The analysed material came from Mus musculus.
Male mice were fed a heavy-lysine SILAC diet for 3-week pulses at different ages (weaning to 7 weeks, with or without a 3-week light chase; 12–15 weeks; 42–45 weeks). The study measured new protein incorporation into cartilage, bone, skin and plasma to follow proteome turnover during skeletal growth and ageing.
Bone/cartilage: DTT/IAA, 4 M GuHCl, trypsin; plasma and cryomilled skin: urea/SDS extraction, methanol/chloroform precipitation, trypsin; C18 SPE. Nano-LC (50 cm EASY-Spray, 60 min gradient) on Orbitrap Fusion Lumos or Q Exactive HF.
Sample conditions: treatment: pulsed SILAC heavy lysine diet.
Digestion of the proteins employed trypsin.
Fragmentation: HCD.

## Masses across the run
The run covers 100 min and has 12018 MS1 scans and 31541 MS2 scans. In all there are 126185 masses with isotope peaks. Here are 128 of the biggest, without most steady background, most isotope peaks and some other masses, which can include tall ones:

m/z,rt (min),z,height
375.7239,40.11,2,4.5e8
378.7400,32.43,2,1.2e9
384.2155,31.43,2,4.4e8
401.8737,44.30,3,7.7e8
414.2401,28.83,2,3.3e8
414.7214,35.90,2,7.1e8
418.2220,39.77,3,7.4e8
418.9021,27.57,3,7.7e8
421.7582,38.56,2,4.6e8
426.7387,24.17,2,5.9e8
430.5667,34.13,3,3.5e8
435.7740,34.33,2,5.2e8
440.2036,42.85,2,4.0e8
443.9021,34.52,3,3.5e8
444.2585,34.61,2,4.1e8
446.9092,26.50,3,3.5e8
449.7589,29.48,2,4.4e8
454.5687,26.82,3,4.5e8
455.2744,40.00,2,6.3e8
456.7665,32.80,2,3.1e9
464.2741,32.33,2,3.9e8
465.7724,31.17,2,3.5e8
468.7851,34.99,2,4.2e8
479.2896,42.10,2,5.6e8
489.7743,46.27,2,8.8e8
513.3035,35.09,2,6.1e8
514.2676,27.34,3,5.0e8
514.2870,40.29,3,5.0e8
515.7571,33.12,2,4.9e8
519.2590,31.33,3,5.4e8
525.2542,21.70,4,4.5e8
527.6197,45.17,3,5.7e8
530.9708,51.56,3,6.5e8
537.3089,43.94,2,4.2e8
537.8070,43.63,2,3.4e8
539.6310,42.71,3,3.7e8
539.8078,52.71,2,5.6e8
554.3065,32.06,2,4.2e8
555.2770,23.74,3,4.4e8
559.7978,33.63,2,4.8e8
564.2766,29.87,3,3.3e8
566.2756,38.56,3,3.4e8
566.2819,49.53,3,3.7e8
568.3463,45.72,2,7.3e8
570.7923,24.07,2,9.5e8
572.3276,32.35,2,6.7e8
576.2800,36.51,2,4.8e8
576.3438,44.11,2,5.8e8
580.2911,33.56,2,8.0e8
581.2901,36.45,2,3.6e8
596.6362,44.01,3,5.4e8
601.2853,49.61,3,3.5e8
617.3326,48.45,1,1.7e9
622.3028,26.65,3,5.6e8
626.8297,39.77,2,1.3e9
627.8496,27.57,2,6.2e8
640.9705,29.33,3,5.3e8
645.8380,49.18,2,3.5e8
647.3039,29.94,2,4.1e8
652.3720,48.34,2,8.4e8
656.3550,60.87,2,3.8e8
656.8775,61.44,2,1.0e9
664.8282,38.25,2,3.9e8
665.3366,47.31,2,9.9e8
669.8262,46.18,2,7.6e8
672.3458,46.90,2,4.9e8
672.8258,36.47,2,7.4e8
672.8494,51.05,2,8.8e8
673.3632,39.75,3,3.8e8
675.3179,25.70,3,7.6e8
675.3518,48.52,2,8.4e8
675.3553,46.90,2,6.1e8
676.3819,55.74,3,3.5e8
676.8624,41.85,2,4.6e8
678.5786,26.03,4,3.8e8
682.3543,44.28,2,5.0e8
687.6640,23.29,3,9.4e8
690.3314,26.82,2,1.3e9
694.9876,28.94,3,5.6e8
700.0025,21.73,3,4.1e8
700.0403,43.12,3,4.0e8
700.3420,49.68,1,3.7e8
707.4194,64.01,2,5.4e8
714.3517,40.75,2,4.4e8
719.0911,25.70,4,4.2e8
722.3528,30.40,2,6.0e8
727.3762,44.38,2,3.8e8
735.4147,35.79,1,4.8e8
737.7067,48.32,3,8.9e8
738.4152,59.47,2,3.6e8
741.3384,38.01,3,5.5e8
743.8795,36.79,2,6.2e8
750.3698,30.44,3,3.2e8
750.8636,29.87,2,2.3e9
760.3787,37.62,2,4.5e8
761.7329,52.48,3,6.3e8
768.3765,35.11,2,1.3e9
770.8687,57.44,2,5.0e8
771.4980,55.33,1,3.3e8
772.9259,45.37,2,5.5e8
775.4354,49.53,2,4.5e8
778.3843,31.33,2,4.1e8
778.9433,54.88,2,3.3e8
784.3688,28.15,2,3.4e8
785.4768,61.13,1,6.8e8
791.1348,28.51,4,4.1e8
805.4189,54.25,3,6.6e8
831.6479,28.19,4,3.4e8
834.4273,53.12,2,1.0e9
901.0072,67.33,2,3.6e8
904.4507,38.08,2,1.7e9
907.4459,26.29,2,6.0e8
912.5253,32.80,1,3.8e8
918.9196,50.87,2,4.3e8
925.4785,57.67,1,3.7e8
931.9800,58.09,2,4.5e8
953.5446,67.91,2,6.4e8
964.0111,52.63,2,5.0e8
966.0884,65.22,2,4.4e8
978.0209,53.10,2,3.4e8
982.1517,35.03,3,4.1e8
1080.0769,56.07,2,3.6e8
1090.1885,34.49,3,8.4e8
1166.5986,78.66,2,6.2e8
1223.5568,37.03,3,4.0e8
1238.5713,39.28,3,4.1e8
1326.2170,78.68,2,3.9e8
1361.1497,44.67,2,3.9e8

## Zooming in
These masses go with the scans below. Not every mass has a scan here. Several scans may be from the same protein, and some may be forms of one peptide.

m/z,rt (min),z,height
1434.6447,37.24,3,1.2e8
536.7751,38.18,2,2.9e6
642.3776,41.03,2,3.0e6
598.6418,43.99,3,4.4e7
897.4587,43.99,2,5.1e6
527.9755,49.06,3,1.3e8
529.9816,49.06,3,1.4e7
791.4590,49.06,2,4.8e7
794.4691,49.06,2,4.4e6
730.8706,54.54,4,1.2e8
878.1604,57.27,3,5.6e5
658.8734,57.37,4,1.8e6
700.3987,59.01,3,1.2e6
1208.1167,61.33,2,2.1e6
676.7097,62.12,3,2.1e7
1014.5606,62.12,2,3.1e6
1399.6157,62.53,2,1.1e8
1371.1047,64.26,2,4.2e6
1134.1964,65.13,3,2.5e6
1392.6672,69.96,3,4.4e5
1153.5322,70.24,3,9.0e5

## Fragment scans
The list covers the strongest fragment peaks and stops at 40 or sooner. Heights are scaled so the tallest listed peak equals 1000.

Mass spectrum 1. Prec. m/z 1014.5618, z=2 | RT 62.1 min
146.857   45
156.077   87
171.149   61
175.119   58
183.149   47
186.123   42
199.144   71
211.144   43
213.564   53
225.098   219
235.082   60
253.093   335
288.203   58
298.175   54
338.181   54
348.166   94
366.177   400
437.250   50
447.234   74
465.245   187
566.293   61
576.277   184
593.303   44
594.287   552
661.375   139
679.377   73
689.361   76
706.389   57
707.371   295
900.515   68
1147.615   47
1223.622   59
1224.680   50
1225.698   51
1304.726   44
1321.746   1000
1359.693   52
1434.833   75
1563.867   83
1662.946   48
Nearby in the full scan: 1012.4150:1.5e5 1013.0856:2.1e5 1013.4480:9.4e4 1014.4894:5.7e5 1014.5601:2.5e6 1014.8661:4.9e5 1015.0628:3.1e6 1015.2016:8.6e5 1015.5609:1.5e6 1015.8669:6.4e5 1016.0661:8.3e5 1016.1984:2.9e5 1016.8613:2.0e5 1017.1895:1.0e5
Likeliest peptide: DHLVEIPPNLPSSLVELR
How sure: firm
Close rivals: none
Assignments: 175.119 y1 | 183.149 internal IP-CO | 211.144 internal IP | 225.098 a2 | 235.082 b2-H2O | 253.093 b2 | 288.203 y2 | 298.175 internal LPS | 338.181 a3 | 348.166 b3-H2O | 366.177 b3 | 437.250 a4 | 447.234 b4-H2O | 465.245 b4 | 566.293 a5 | 576.277 b5-H2O | 594.287 b5 | 661.375 y12^2+ | 679.377 a6 | 689.361 b6-H2O | 707.371 b6 | 900.515 y8 | 1304.726 y12-NH3 | 1321.746 y12 | 1434.833 y13 | 1563.867 y14 | 1662.946 y15

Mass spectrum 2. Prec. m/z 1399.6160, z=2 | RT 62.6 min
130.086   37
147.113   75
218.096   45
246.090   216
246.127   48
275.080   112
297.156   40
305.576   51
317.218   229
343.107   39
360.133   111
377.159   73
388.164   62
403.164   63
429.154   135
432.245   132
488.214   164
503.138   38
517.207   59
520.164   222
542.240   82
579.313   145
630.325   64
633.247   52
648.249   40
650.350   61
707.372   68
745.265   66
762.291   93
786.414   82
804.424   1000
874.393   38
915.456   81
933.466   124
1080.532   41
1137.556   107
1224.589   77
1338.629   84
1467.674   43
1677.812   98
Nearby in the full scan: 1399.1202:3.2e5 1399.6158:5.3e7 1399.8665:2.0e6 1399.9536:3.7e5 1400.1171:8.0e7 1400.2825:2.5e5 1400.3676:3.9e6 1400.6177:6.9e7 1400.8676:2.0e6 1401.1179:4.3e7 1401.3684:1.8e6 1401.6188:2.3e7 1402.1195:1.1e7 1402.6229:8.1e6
Likeliest peptide: NMNC(cam)IEMGGNPLENSGFEPGAFDGLK
How sure: firm
Close rivals: none
Assignments: 130.086 y1-NH3 | 147.113 y1 | 218.096 a2 | 246.090 b2 | 275.080 internal NC(cam) | 317.218 y3 | 343.107 b3-NH3 | 360.133 b3 | 388.164 internal NC(cam)I | 403.164 internal C(cam)IE | 432.245 y4 | 488.214 internal PGAFD | 503.138 b4-NH3 | 517.207 internal NC(cam)IE | 520.164 b4 | 579.313 y5 | 633.247 b5 | 650.350 y6 | 707.372 y7 | 745.265 b6-NH3 | 762.291 b6 | 786.414 y8-H2O | 804.424 y8 | 915.456 y9-H2O | 933.466 y9 | 1080.532 y10 | 1137.556 y11 | 1224.589 y12 | 1338.629 y13 | 1467.674 y14 | 1677.812 y16

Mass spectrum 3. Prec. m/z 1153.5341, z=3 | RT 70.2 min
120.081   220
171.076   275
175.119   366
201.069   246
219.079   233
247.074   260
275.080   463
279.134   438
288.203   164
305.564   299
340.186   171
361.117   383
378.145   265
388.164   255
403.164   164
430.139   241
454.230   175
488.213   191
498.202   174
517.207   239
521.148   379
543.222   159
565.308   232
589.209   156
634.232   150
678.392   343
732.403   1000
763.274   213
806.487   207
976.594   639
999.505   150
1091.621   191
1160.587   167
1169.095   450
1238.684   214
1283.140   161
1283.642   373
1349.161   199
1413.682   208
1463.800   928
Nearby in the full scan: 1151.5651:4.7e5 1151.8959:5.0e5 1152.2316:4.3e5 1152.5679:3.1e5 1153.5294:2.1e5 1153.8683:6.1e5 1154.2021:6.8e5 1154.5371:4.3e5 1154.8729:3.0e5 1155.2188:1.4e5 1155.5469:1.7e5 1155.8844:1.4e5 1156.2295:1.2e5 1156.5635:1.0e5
Likeliest peptide: N(deam)MNC(cam)IEMGGNPLENSGFEPGAFDGLKLNYLR
How sure: fair
Close rivals: NMN(deam)C(cam)IEMGGNPLENSGFEPGAFDGLKLNYLR [speculative]
Assignments (top candidate): 120.081 immonium F | 175.119 y1 | 219.079 a2 | 247.074 b2 | 275.080 internal NC(cam) | 288.203 y2 | 340.186 internal PLE | 361.117 b3 | 388.164 internal NC(cam)I | 403.164 internal C(cam)IE | 454.230 internal NPLE | 488.213 internal PGAFD | 517.207 internal NC(cam)IE | 521.148 b4 | 565.308 y4 | 634.232 b5 | 678.392 y5 | 732.403 y13^2+ | 763.274 b6 | 806.487 y6 | 976.594 y8 | 999.505 y18^2+ | 1091.621 y9 | 1160.587 y21-NH3^2+ | 1169.095 y21^2+ | 1238.684 y10 | 1283.140 y24^2+ | 1283.642 y24^2+ M+1 | 1463.800 y13

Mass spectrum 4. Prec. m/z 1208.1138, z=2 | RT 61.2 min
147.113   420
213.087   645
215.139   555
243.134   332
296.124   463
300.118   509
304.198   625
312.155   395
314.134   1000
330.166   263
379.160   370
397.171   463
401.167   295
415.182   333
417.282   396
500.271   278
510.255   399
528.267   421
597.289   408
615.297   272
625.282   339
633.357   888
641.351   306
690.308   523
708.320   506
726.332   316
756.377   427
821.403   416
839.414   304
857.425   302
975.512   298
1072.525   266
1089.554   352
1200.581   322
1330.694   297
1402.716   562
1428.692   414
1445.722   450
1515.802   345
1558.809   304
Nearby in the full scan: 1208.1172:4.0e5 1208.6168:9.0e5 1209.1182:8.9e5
Likeliest peptide: EISPDTTLLDLQNNDISELR(cit)K
How sure: good
Close rivals: none
Assignments: 147.113 y1 | 213.087 internal PD | 215.139 a2 | 243.134 b2 | 296.124 internal PDT-H2O | 300.118 internal SPD | 304.198 y2 | 312.155 b3-H2O | 314.134 internal PDT | 330.166 b3 | 401.167 internal SPDT | 415.182 internal PDTT | 417.282 y3 | 528.267 internal PDTTL | 625.282 b6-H2O | 633.357 y5 | 641.351 internal PDTTLL | 726.332 b7-H2O | 839.414 b8-H2O | 857.425 b8 | 975.512 y8 | 1072.525 y9-NH3 | 1089.554 y9 | 1200.581 y10-NH3 | 1330.694 y11 | 1428.692 y12-NH3 | 1445.722 y12 | 1558.809 y13

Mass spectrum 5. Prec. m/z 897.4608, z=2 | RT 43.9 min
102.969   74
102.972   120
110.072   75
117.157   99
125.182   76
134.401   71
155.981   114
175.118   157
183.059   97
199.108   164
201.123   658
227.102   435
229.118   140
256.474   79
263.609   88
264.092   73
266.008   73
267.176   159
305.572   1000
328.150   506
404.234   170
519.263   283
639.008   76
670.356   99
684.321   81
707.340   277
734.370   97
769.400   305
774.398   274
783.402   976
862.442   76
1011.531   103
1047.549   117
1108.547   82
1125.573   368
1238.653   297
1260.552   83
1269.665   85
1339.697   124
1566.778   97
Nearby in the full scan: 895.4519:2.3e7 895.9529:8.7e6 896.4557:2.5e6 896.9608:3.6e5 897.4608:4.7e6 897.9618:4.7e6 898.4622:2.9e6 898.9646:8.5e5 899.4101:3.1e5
Likeliest peptide: DLPETLNELHLDHNK(+6)
How sure: firm
Close rivals: none
Assignments: 110.072 immonium H | 199.108 internal PE-CO | 201.123 a2 | 227.102 internal PE | 229.118 b2 | 267.176 y2 | 328.150 internal PET | 404.234 y3 | 519.263 y4 | 670.356 y11^2+ | 684.321 internal PETLNE | 769.400 y6 | 774.398 y13-H2O^2+ | 1011.531 y8 | 1108.547 y9-NH3 | 1125.573 y9 | 1238.653 y10 | 1339.697 y11

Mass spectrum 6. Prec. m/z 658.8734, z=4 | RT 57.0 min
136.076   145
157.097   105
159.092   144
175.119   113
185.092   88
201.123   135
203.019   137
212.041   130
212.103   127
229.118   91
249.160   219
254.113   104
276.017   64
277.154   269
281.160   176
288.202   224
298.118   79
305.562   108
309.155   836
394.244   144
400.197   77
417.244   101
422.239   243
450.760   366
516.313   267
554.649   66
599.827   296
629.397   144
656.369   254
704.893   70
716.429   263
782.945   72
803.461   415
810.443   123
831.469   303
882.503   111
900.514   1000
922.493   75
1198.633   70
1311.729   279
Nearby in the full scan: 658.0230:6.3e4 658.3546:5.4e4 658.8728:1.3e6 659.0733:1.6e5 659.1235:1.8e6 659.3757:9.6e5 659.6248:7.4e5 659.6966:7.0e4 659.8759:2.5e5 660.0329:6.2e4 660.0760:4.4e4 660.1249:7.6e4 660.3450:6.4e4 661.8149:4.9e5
Relative to scan 1, this peptide measures about 604.36 Da heavier. Shared peaks include that scan's y1, y2 and y8. Moved by the same mass: scan 1's b6 to 1311.729 (b11 here).
Likeliest peptide: LYISKDHLVEIPPNLPSSLVELR
How sure: firm
Close rivals: none
Assignments: 136.076 immonium Y | 157.097 internal PS-CO | 175.119 y1 | 185.092 internal PS | 201.123 internal IS | 212.103 internal PN | 229.118 internal VE | 249.160 a2 | 277.154 b2 | 288.202 y2 | 309.155 internal PPN | 417.244 y3 | 422.239 internal IPPN | 450.760 y8^2+ | 516.313 y4 | 599.827 b10^2+ | 629.397 y5 | 656.369 b11^2+ | 704.893 b12^2+ | 716.429 y6 | 803.461 y7 | 810.443 b14^2+ | 882.503 y8-H2O | 900.514 y8 | 1311.729 b11

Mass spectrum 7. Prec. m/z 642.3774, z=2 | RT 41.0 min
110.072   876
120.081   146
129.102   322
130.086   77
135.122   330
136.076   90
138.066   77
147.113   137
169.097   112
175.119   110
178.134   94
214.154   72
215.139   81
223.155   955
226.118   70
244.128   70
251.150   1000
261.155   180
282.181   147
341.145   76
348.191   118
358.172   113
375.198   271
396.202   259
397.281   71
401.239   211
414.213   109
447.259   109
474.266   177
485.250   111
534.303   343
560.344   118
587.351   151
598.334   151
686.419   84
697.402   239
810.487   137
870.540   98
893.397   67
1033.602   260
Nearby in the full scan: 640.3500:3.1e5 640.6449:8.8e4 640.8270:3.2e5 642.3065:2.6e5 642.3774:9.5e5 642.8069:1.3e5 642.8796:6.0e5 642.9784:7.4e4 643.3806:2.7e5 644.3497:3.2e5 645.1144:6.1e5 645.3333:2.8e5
Likeliest peptide: HLYALVLVNNK
How sure: firm
Close rivals: none
Assignments: 110.072 immonium H | 129.102 y1-H2O | 130.086 y1-NH3 | 136.076 immonium Y | 147.113 y1 | 223.155 a2 | 244.128 y2-NH3 | 251.150 b2 | 261.155 y2 | 348.191 internal LYA | 358.172 y3-NH3 | 375.198 y3 | 396.202 b3-H2O | 397.281 internal ALVL | 414.213 b3 | 447.259 internal YALV | 474.266 y4 | 485.250 b4 | 587.351 y5 | 598.334 b5 | 686.419 y6 | 697.402 b6 | 810.487 b7 | 870.540 y8 | 1033.602 y9

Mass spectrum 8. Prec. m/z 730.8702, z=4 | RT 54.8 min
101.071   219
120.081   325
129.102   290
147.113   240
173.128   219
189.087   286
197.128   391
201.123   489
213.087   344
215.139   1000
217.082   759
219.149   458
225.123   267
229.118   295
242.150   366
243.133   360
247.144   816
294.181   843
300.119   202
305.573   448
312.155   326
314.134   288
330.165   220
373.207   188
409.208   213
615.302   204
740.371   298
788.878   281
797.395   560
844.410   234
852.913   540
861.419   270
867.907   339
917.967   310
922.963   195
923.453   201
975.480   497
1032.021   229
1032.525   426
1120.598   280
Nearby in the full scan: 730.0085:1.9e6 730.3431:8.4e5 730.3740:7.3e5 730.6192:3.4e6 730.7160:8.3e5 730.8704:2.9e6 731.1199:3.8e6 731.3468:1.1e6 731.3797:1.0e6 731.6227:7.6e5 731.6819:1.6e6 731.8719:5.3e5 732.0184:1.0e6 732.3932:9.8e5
Likeliest peptide: EISPDTTLLDLQNNDISELRKDDFK selected as M+1
How sure: tentative
Close rivals: none
Assignments: 101.071 immonium Q | 120.081 immonium F | 129.102 y1-H2O | 147.113 y1 | 173.128 internal IS-CO | 189.087 internal DT-CO | 201.123 internal IS | 213.087 internal PD | 215.139 a2 | 217.082 internal DT | 225.123 b2-H2O | 229.118 internal LD | 242.150 internal LQ | 243.133 b2 | 294.181 y2 | 300.119 internal SPD | 312.155 b3-H2O | 314.134 internal PDT | 330.165 b3 | 409.208 y3 | 740.371 y12^2+ | 788.878 y13-NH3^2+ | 797.395 y13^2+ | 852.913 y14-NH3^2+ | 861.419 y14^2+ | 917.967 y15^2+ | 975.480 y16^2+ | 1032.021 y17^2+ | 1032.525 y17^2+ M+1

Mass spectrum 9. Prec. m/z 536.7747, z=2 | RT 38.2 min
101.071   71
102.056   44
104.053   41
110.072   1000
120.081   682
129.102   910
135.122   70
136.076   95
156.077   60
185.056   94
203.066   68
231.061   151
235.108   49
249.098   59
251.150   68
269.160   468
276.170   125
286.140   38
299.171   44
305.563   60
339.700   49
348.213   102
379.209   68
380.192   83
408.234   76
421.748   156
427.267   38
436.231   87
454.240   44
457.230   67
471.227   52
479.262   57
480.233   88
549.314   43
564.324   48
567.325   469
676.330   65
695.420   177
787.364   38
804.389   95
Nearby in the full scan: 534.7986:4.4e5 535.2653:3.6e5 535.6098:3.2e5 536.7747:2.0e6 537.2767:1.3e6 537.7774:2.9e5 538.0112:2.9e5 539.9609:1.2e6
Likeliest peptide: DDFKGLQHL
How sure: firm
Close rivals: none
Assignments: 101.071 immonium Q | 110.072 immonium H | 120.081 immonium F | 203.066 a2 | 231.061 b2 | 251.150 y2-H2O | 269.160 y2 | 276.170 internal FK | 299.171 internal GLQ | 339.700 y6-NH3^2+ | 348.213 y6^2+ | 379.209 y3-H2O | 380.192 y3-NH3 | 421.748 y7^2+ | 427.267 internal KGLQ | 436.231 internal GLQH | 471.227 b8^2+ | 479.262 y8^2+ | 567.325 y5 | 676.330 b6 | 695.420 y6 | 787.364 b7-NH3 | 804.389 b7

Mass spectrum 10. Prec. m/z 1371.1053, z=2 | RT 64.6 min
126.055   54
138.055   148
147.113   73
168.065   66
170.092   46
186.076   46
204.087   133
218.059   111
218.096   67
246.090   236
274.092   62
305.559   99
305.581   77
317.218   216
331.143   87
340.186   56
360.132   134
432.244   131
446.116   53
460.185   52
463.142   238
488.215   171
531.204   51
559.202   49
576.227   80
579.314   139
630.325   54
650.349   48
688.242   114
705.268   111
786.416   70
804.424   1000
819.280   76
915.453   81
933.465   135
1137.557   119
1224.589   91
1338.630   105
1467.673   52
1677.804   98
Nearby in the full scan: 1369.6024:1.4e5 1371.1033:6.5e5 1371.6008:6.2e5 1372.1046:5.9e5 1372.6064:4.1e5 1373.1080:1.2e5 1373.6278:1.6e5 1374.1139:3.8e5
Against scan 2, this peptide measures about 57.02 Da lighter. The peaks in common include that scan's y6, y8, y9, y11, y12, y13, y14 and y16. Moved by the same mass: that scan's b4 to 463.142, b5 to 576.227, b6 to 705.268.
Likeliest peptide: NMNCIEMGGNPLENSGFEPGAFDGLK
How sure: firm
Close rivals: none
Assignments: 147.113 y1 | 218.059 internal NC | 218.096 a2 | 246.090 b2 | 317.218 y3 | 331.143 internal NCI | 340.186 internal PLE | 360.132 b3 | 432.244 y4 | 446.116 b4-NH3 | 460.185 internal NCIE | 463.142 b4 | 488.215 internal PGAFD | 559.202 b5-NH3 | 576.227 b5 | 579.314 y5 | 650.349 y6 | 688.242 b6-NH3 | 705.268 b6 | 786.416 y8-H2O | 804.424 y8 | 819.280 b7-NH3 | 915.453 y9-H2O | 933.465 y9 | 1137.557 y11 | 1224.589 y12 | 1338.630 y13 | 1467.673 y14 | 1677.804 y16

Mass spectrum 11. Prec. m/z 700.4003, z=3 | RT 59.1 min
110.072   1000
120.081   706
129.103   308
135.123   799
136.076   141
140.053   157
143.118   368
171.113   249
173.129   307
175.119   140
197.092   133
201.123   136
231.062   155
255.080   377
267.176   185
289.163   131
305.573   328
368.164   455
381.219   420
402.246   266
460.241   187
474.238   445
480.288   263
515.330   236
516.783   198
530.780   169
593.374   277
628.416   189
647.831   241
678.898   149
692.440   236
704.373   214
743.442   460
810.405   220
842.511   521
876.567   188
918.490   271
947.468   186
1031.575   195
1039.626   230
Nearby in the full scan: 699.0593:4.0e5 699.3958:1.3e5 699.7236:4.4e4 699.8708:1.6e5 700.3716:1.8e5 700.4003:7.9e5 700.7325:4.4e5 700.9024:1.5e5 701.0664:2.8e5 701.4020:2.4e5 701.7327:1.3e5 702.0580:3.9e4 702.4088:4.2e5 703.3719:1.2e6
Likeliest peptide: DDFK(+6)GLQHLYALVLVNNK(+6)
How sure: good
Close rivals: none
Assignments: 110.072 immonium H | 120.081 immonium F | 135.123 y1-H2O | 136.076 immonium Y | 143.118 internal GL-CO | 171.113 internal GL | 231.062 b2 | 267.176 y2 | 381.219 y3 | 474.238 b8^2+ | 480.288 y4 | 530.780 b9^2+ | 593.374 y5 | 647.831 b11^2+ | 692.440 y6 | 704.373 b12^2+ | 810.405 b7 | 876.567 y8 | 947.468 b8 | 1039.626 y9

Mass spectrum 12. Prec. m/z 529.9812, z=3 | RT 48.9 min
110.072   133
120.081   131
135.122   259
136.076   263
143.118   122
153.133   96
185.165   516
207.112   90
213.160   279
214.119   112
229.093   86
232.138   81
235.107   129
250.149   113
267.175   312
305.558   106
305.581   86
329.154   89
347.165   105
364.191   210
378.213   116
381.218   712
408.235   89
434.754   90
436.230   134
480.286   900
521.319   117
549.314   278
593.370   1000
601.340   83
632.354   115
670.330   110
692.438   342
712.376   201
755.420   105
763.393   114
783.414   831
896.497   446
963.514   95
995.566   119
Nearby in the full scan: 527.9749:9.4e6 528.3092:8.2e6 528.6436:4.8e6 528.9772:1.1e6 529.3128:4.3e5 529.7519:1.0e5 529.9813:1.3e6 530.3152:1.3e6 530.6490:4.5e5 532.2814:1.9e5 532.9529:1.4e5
Relative to scan 11, the neutral mass is about 511.26 Da lighter. Shared peaks include that scan's y2, y3, y4, y5 and y6.
Likeliest peptide: GLQHLYALVLVNNK(+6)
How sure: firm
Close rivals: none
Assignments: 110.072 immonium H | 135.122 y1-H2O | 136.076 immonium Y | 143.118 a2 | 153.133 y1 | 185.165 internal LV-CO | 207.112 internal YA-CO | 213.160 internal LV | 214.119 internal VN | 229.093 internal NN | 235.107 internal YA | 250.149 y2-NH3 | 267.175 y2 | 364.191 y3-NH3 | 381.218 y3 | 408.235 a4 | 436.230 b4 | 480.286 y4 | 521.319 a5 | 549.314 b5 | 593.370 y5 | 692.438 y6 | 712.376 b6 | 755.420 a7 | 783.414 b7 | 896.497 b8 | 995.566 b9

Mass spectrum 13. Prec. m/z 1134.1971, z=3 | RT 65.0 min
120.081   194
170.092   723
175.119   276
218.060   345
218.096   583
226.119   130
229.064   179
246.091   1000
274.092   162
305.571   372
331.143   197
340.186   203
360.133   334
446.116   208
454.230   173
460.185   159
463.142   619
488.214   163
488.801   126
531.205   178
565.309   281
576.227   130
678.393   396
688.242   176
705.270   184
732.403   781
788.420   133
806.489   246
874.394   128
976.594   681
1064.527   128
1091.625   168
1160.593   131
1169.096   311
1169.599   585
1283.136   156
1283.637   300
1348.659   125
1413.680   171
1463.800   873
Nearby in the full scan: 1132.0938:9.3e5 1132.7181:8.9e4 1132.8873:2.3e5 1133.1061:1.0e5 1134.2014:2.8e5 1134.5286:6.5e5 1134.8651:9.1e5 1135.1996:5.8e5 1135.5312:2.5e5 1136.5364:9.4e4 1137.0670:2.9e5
Against scan 10, the neutral mass is about 659.37 Da heavier. Shared peaks include scan 10's b2, b3, b4, b5 and b6. Moved by the same mass: that scan's y1 to 806.489 (y6 here), y3 to 976.594 (y8 here), y4 to 1091.625 (y9 here), y8 to 1463.800 (y13 here).
Likeliest peptide: NMNCIEMGGNPLENSGFEPGAFDGLKLNYLR
How sure: good
Close rivals: none
Assignments: 120.081 immonium F | 175.119 y1 | 218.060 internal NC | 218.096 a2 | 226.119 internal PGA | 229.064 b2-NH3 | 246.091 b2 | 331.143 internal NCI | 340.186 internal PLE | 360.133 b3 | 446.116 b4-NH3 | 454.230 internal NPLE | 460.185 internal NCIE | 463.142 b4 | 488.214 internal PGAFD | 488.801 y8^2+ | 565.309 y4 | 576.227 b5 | 678.393 y5 | 688.242 b6-NH3 | 705.270 b6 | 732.403 y13^2+ | 806.489 y6 | 976.594 y8 | 1091.625 y9 | 1160.593 y21-NH3^2+ | 1169.096 y21^2+ | 1169.599 y21^2+ M+1 | 1283.136 y24^2+ | 1283.637 y24^2+ M+1 | 1348.659 y25^2+ | 1463.800 y13

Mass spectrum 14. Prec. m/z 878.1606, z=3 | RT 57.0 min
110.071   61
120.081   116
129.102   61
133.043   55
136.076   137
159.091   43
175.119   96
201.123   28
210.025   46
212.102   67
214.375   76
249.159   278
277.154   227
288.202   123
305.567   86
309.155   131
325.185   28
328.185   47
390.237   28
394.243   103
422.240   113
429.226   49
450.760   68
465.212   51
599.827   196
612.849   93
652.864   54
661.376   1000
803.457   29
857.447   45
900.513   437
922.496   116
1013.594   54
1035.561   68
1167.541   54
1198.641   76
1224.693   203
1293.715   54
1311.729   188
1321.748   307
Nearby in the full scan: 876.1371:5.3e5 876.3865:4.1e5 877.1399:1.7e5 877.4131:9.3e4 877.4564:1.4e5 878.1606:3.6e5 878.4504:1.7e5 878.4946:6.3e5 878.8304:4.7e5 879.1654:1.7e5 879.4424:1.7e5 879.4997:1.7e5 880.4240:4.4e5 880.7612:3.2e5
Same neutral mass as scan 6, in a different charge state and at about the same time. Recurring here: that scan's b2, b10^2+, b11, y1, y2, y7, y8 and y8^2+.
Likeliest peptide: LYISKDHLVEIPPNLPSSLVELR
How sure: firm
Close rivals: none
Assignments: 110.071 immonium H | 136.076 immonium Y | 175.119 y1 | 201.123 internal IS | 212.102 internal PN | 249.159 a2 | 277.154 b2 | 288.202 y2 | 309.155 internal PPN | 325.185 internal PNL | 390.237 b3 | 422.240 internal IPPN | 429.226 b7^2+ | 450.760 y8^2+ | 599.827 b10^2+ | 612.849 y11^2+ | 652.864 y12-NH3^2+ | 661.376 y12^2+ | 803.457 y7 | 857.447 b7 | 900.513 y8 | 1013.594 y9 | 1198.641 b10 | 1224.693 y11 | 1293.715 b11-H2O | 1311.729 b11 | 1321.748 y12

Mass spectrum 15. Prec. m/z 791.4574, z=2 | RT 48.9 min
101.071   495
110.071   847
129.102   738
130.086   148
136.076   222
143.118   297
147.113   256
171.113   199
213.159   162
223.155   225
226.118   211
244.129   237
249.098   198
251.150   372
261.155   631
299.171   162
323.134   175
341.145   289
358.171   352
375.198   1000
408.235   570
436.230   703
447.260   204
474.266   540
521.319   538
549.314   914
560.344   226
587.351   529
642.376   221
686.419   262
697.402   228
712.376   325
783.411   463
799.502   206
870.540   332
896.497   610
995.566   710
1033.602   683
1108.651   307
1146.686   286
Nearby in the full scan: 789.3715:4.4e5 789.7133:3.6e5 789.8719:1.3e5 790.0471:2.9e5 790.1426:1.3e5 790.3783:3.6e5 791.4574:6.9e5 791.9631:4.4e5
Compared with scan 12, the neutral mass is about 6.02 Da lighter. Recurring here: scan 12's b4, b5, b6, b7, b8 and b9. Moved by the same mass: scan 12's y1 to 147.113, y2 to 261.155, y3 to 375.198, y4 to 474.266, y5 to 587.351.
Likeliest peptide: GLQHLYALVLVNNK
How sure: firm
Close rivals: none
Assignments: 101.071 immonium Q | 110.071 immonium H | 129.102 y1-H2O | 130.086 y1-NH3 | 136.076 immonium Y | 143.118 a2 | 147.113 y1 | 171.113 b2 | 213.159 internal LV | 223.155 internal HL-CO | 244.129 y2-NH3 | 251.150 internal HL | 261.155 y2 | 299.171 b3 | 358.171 y3-NH3 | 375.198 y3 | 408.235 a4 | 436.230 b4 | 447.260 internal YALV | 474.266 y4 | 521.319 a5 | 549.314 b5 | 587.351 y5 | 642.376 y11^2+ | 686.419 y6 | 712.376 b6 | 783.411 b7 | 799.502 y7 | 870.540 y8 | 896.497 b8 | 995.566 b9 | 1033.602 y9 | 1108.651 b10 | 1146.686 y10

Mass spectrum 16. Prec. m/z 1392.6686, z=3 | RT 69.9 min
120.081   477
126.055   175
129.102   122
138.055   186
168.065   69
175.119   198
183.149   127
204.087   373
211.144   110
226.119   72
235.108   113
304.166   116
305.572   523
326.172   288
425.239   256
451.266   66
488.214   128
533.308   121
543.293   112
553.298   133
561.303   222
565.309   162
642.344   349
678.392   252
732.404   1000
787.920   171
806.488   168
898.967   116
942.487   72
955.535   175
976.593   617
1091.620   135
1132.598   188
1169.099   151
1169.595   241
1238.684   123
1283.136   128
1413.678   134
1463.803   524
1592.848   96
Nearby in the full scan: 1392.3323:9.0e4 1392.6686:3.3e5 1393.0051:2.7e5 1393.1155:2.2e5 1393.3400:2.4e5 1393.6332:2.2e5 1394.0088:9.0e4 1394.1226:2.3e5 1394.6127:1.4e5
Likeliest peptide: GVFSGLRNMNC(cam)IEMGGNPLENSGFEPGAFDGLKLNYLR selected as M+2
How sure: speculative
Close rivals: GVFSGLRN(deam)MNC(cam)IEMGGNPLENSGFEPGAFDGLKLNYLR selected as M+1 [speculative]; GVFSGLRNMN(deam)C(cam)IEMGGNPLENSGFEPGAFDGLKLNYLR selected as M+1 [speculative]; GVFSGLRNMNC(cam)IEMGGNPLEN(deam)SGFEPGAFDGLKLNYLR selected as M+1 [speculative]
Assignments (top candidate): 120.081 immonium F | 129.102 a2 | 175.119 y1 | 183.149 internal PL-CO | 211.144 internal PL | 226.119 internal PGA | 235.108 internal FS | 304.166 b3 | 451.266 y3 | 488.214 internal PGAFD | 533.308 a6 | 543.293 b6-H2O | 561.303 b6 | 565.309 y4 | 678.392 y5 | 732.404 y13^2+ | 787.920 y14-H2O^2+ | 806.488 y6 | 898.967 y16^2+ | 942.487 y17^2+ | 976.593 y8 | 1091.620 y9 | 1169.099 y21^2+ | 1169.595 y21^2+ M+1 | 1238.684 y10 | 1283.136 y24^2+ | 1463.803 y13 | 1592.848 y14

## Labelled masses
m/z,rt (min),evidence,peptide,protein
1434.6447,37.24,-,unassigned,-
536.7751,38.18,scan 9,DDFKGLQHL,Bgn
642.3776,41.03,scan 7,HLYALVLVNNK,Bgn
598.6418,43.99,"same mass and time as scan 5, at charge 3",DLPETLNELHLDHNK(+6),Bgn
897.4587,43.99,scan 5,DLPETLNELHLDHNK(+6),Bgn
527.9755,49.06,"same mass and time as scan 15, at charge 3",GLQHLYALVLVNNK,Bgn
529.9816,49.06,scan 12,GLQHLYALVLVNNK(+6),Bgn
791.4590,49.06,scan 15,GLQHLYALVLVNNK,Bgn
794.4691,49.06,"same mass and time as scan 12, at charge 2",GLQHLYALVLVNNK(+6),Bgn
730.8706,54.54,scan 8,EISPDTTLLDLQNNDISELRKDDFK selected as M+1 (only a guess),"Bgn, if the peptide is right"
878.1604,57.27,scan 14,LYISKDHLVEIPPNLPSSLVELR,Bgn (or a close relative)
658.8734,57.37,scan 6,LYISKDHLVEIPPNLPSSLVELR,Bgn (or a close relative)
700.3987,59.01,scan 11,DDFK(+6)GLQHLYALVLVNNK(+6),Bgn
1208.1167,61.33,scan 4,EISPDTTLLDLQNNDISELR(cit)K,Bgn
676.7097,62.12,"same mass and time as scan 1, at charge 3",DHLVEIPPNLPSSLVELR,Bgn (or a close relative)
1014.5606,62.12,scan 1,DHLVEIPPNLPSSLVELR,Bgn (or a close relative)
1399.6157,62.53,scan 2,NMNC(cam)IEMGGNPLENSGFEPGAFDGLK,Bgn
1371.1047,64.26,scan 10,NMNCIEMGGNPLENSGFEPGAFDGLK,Bgn
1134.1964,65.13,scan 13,NMNCIEMGGNPLENSGFEPGAFDGLKLNYLR,Bgn
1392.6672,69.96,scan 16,GVFSGLRNMNC(cam)IEMGGNPLENSGFEPGAFDGLKLNYLR selected as M+2 (only a guess),"Bgn, if the peptide is right"
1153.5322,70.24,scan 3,N(deam)MNC(cam)IEMGGNPLENSGFEPGAFDGLKLNYLR (site uncertain),Bgn

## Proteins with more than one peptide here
- Scans 1, 2, 3, 4, 5, 6, 7, 9, 10, 11, 12, 13, 14 and 15: 10 peptides of Biglycan (Bgn, P28653). These scans cover residues 88-126, 144-166, 185-215 and 227-241 of its 369 residues. 2 of the peptides could also come from a close relative. Scans 8 and 16 may belong here too.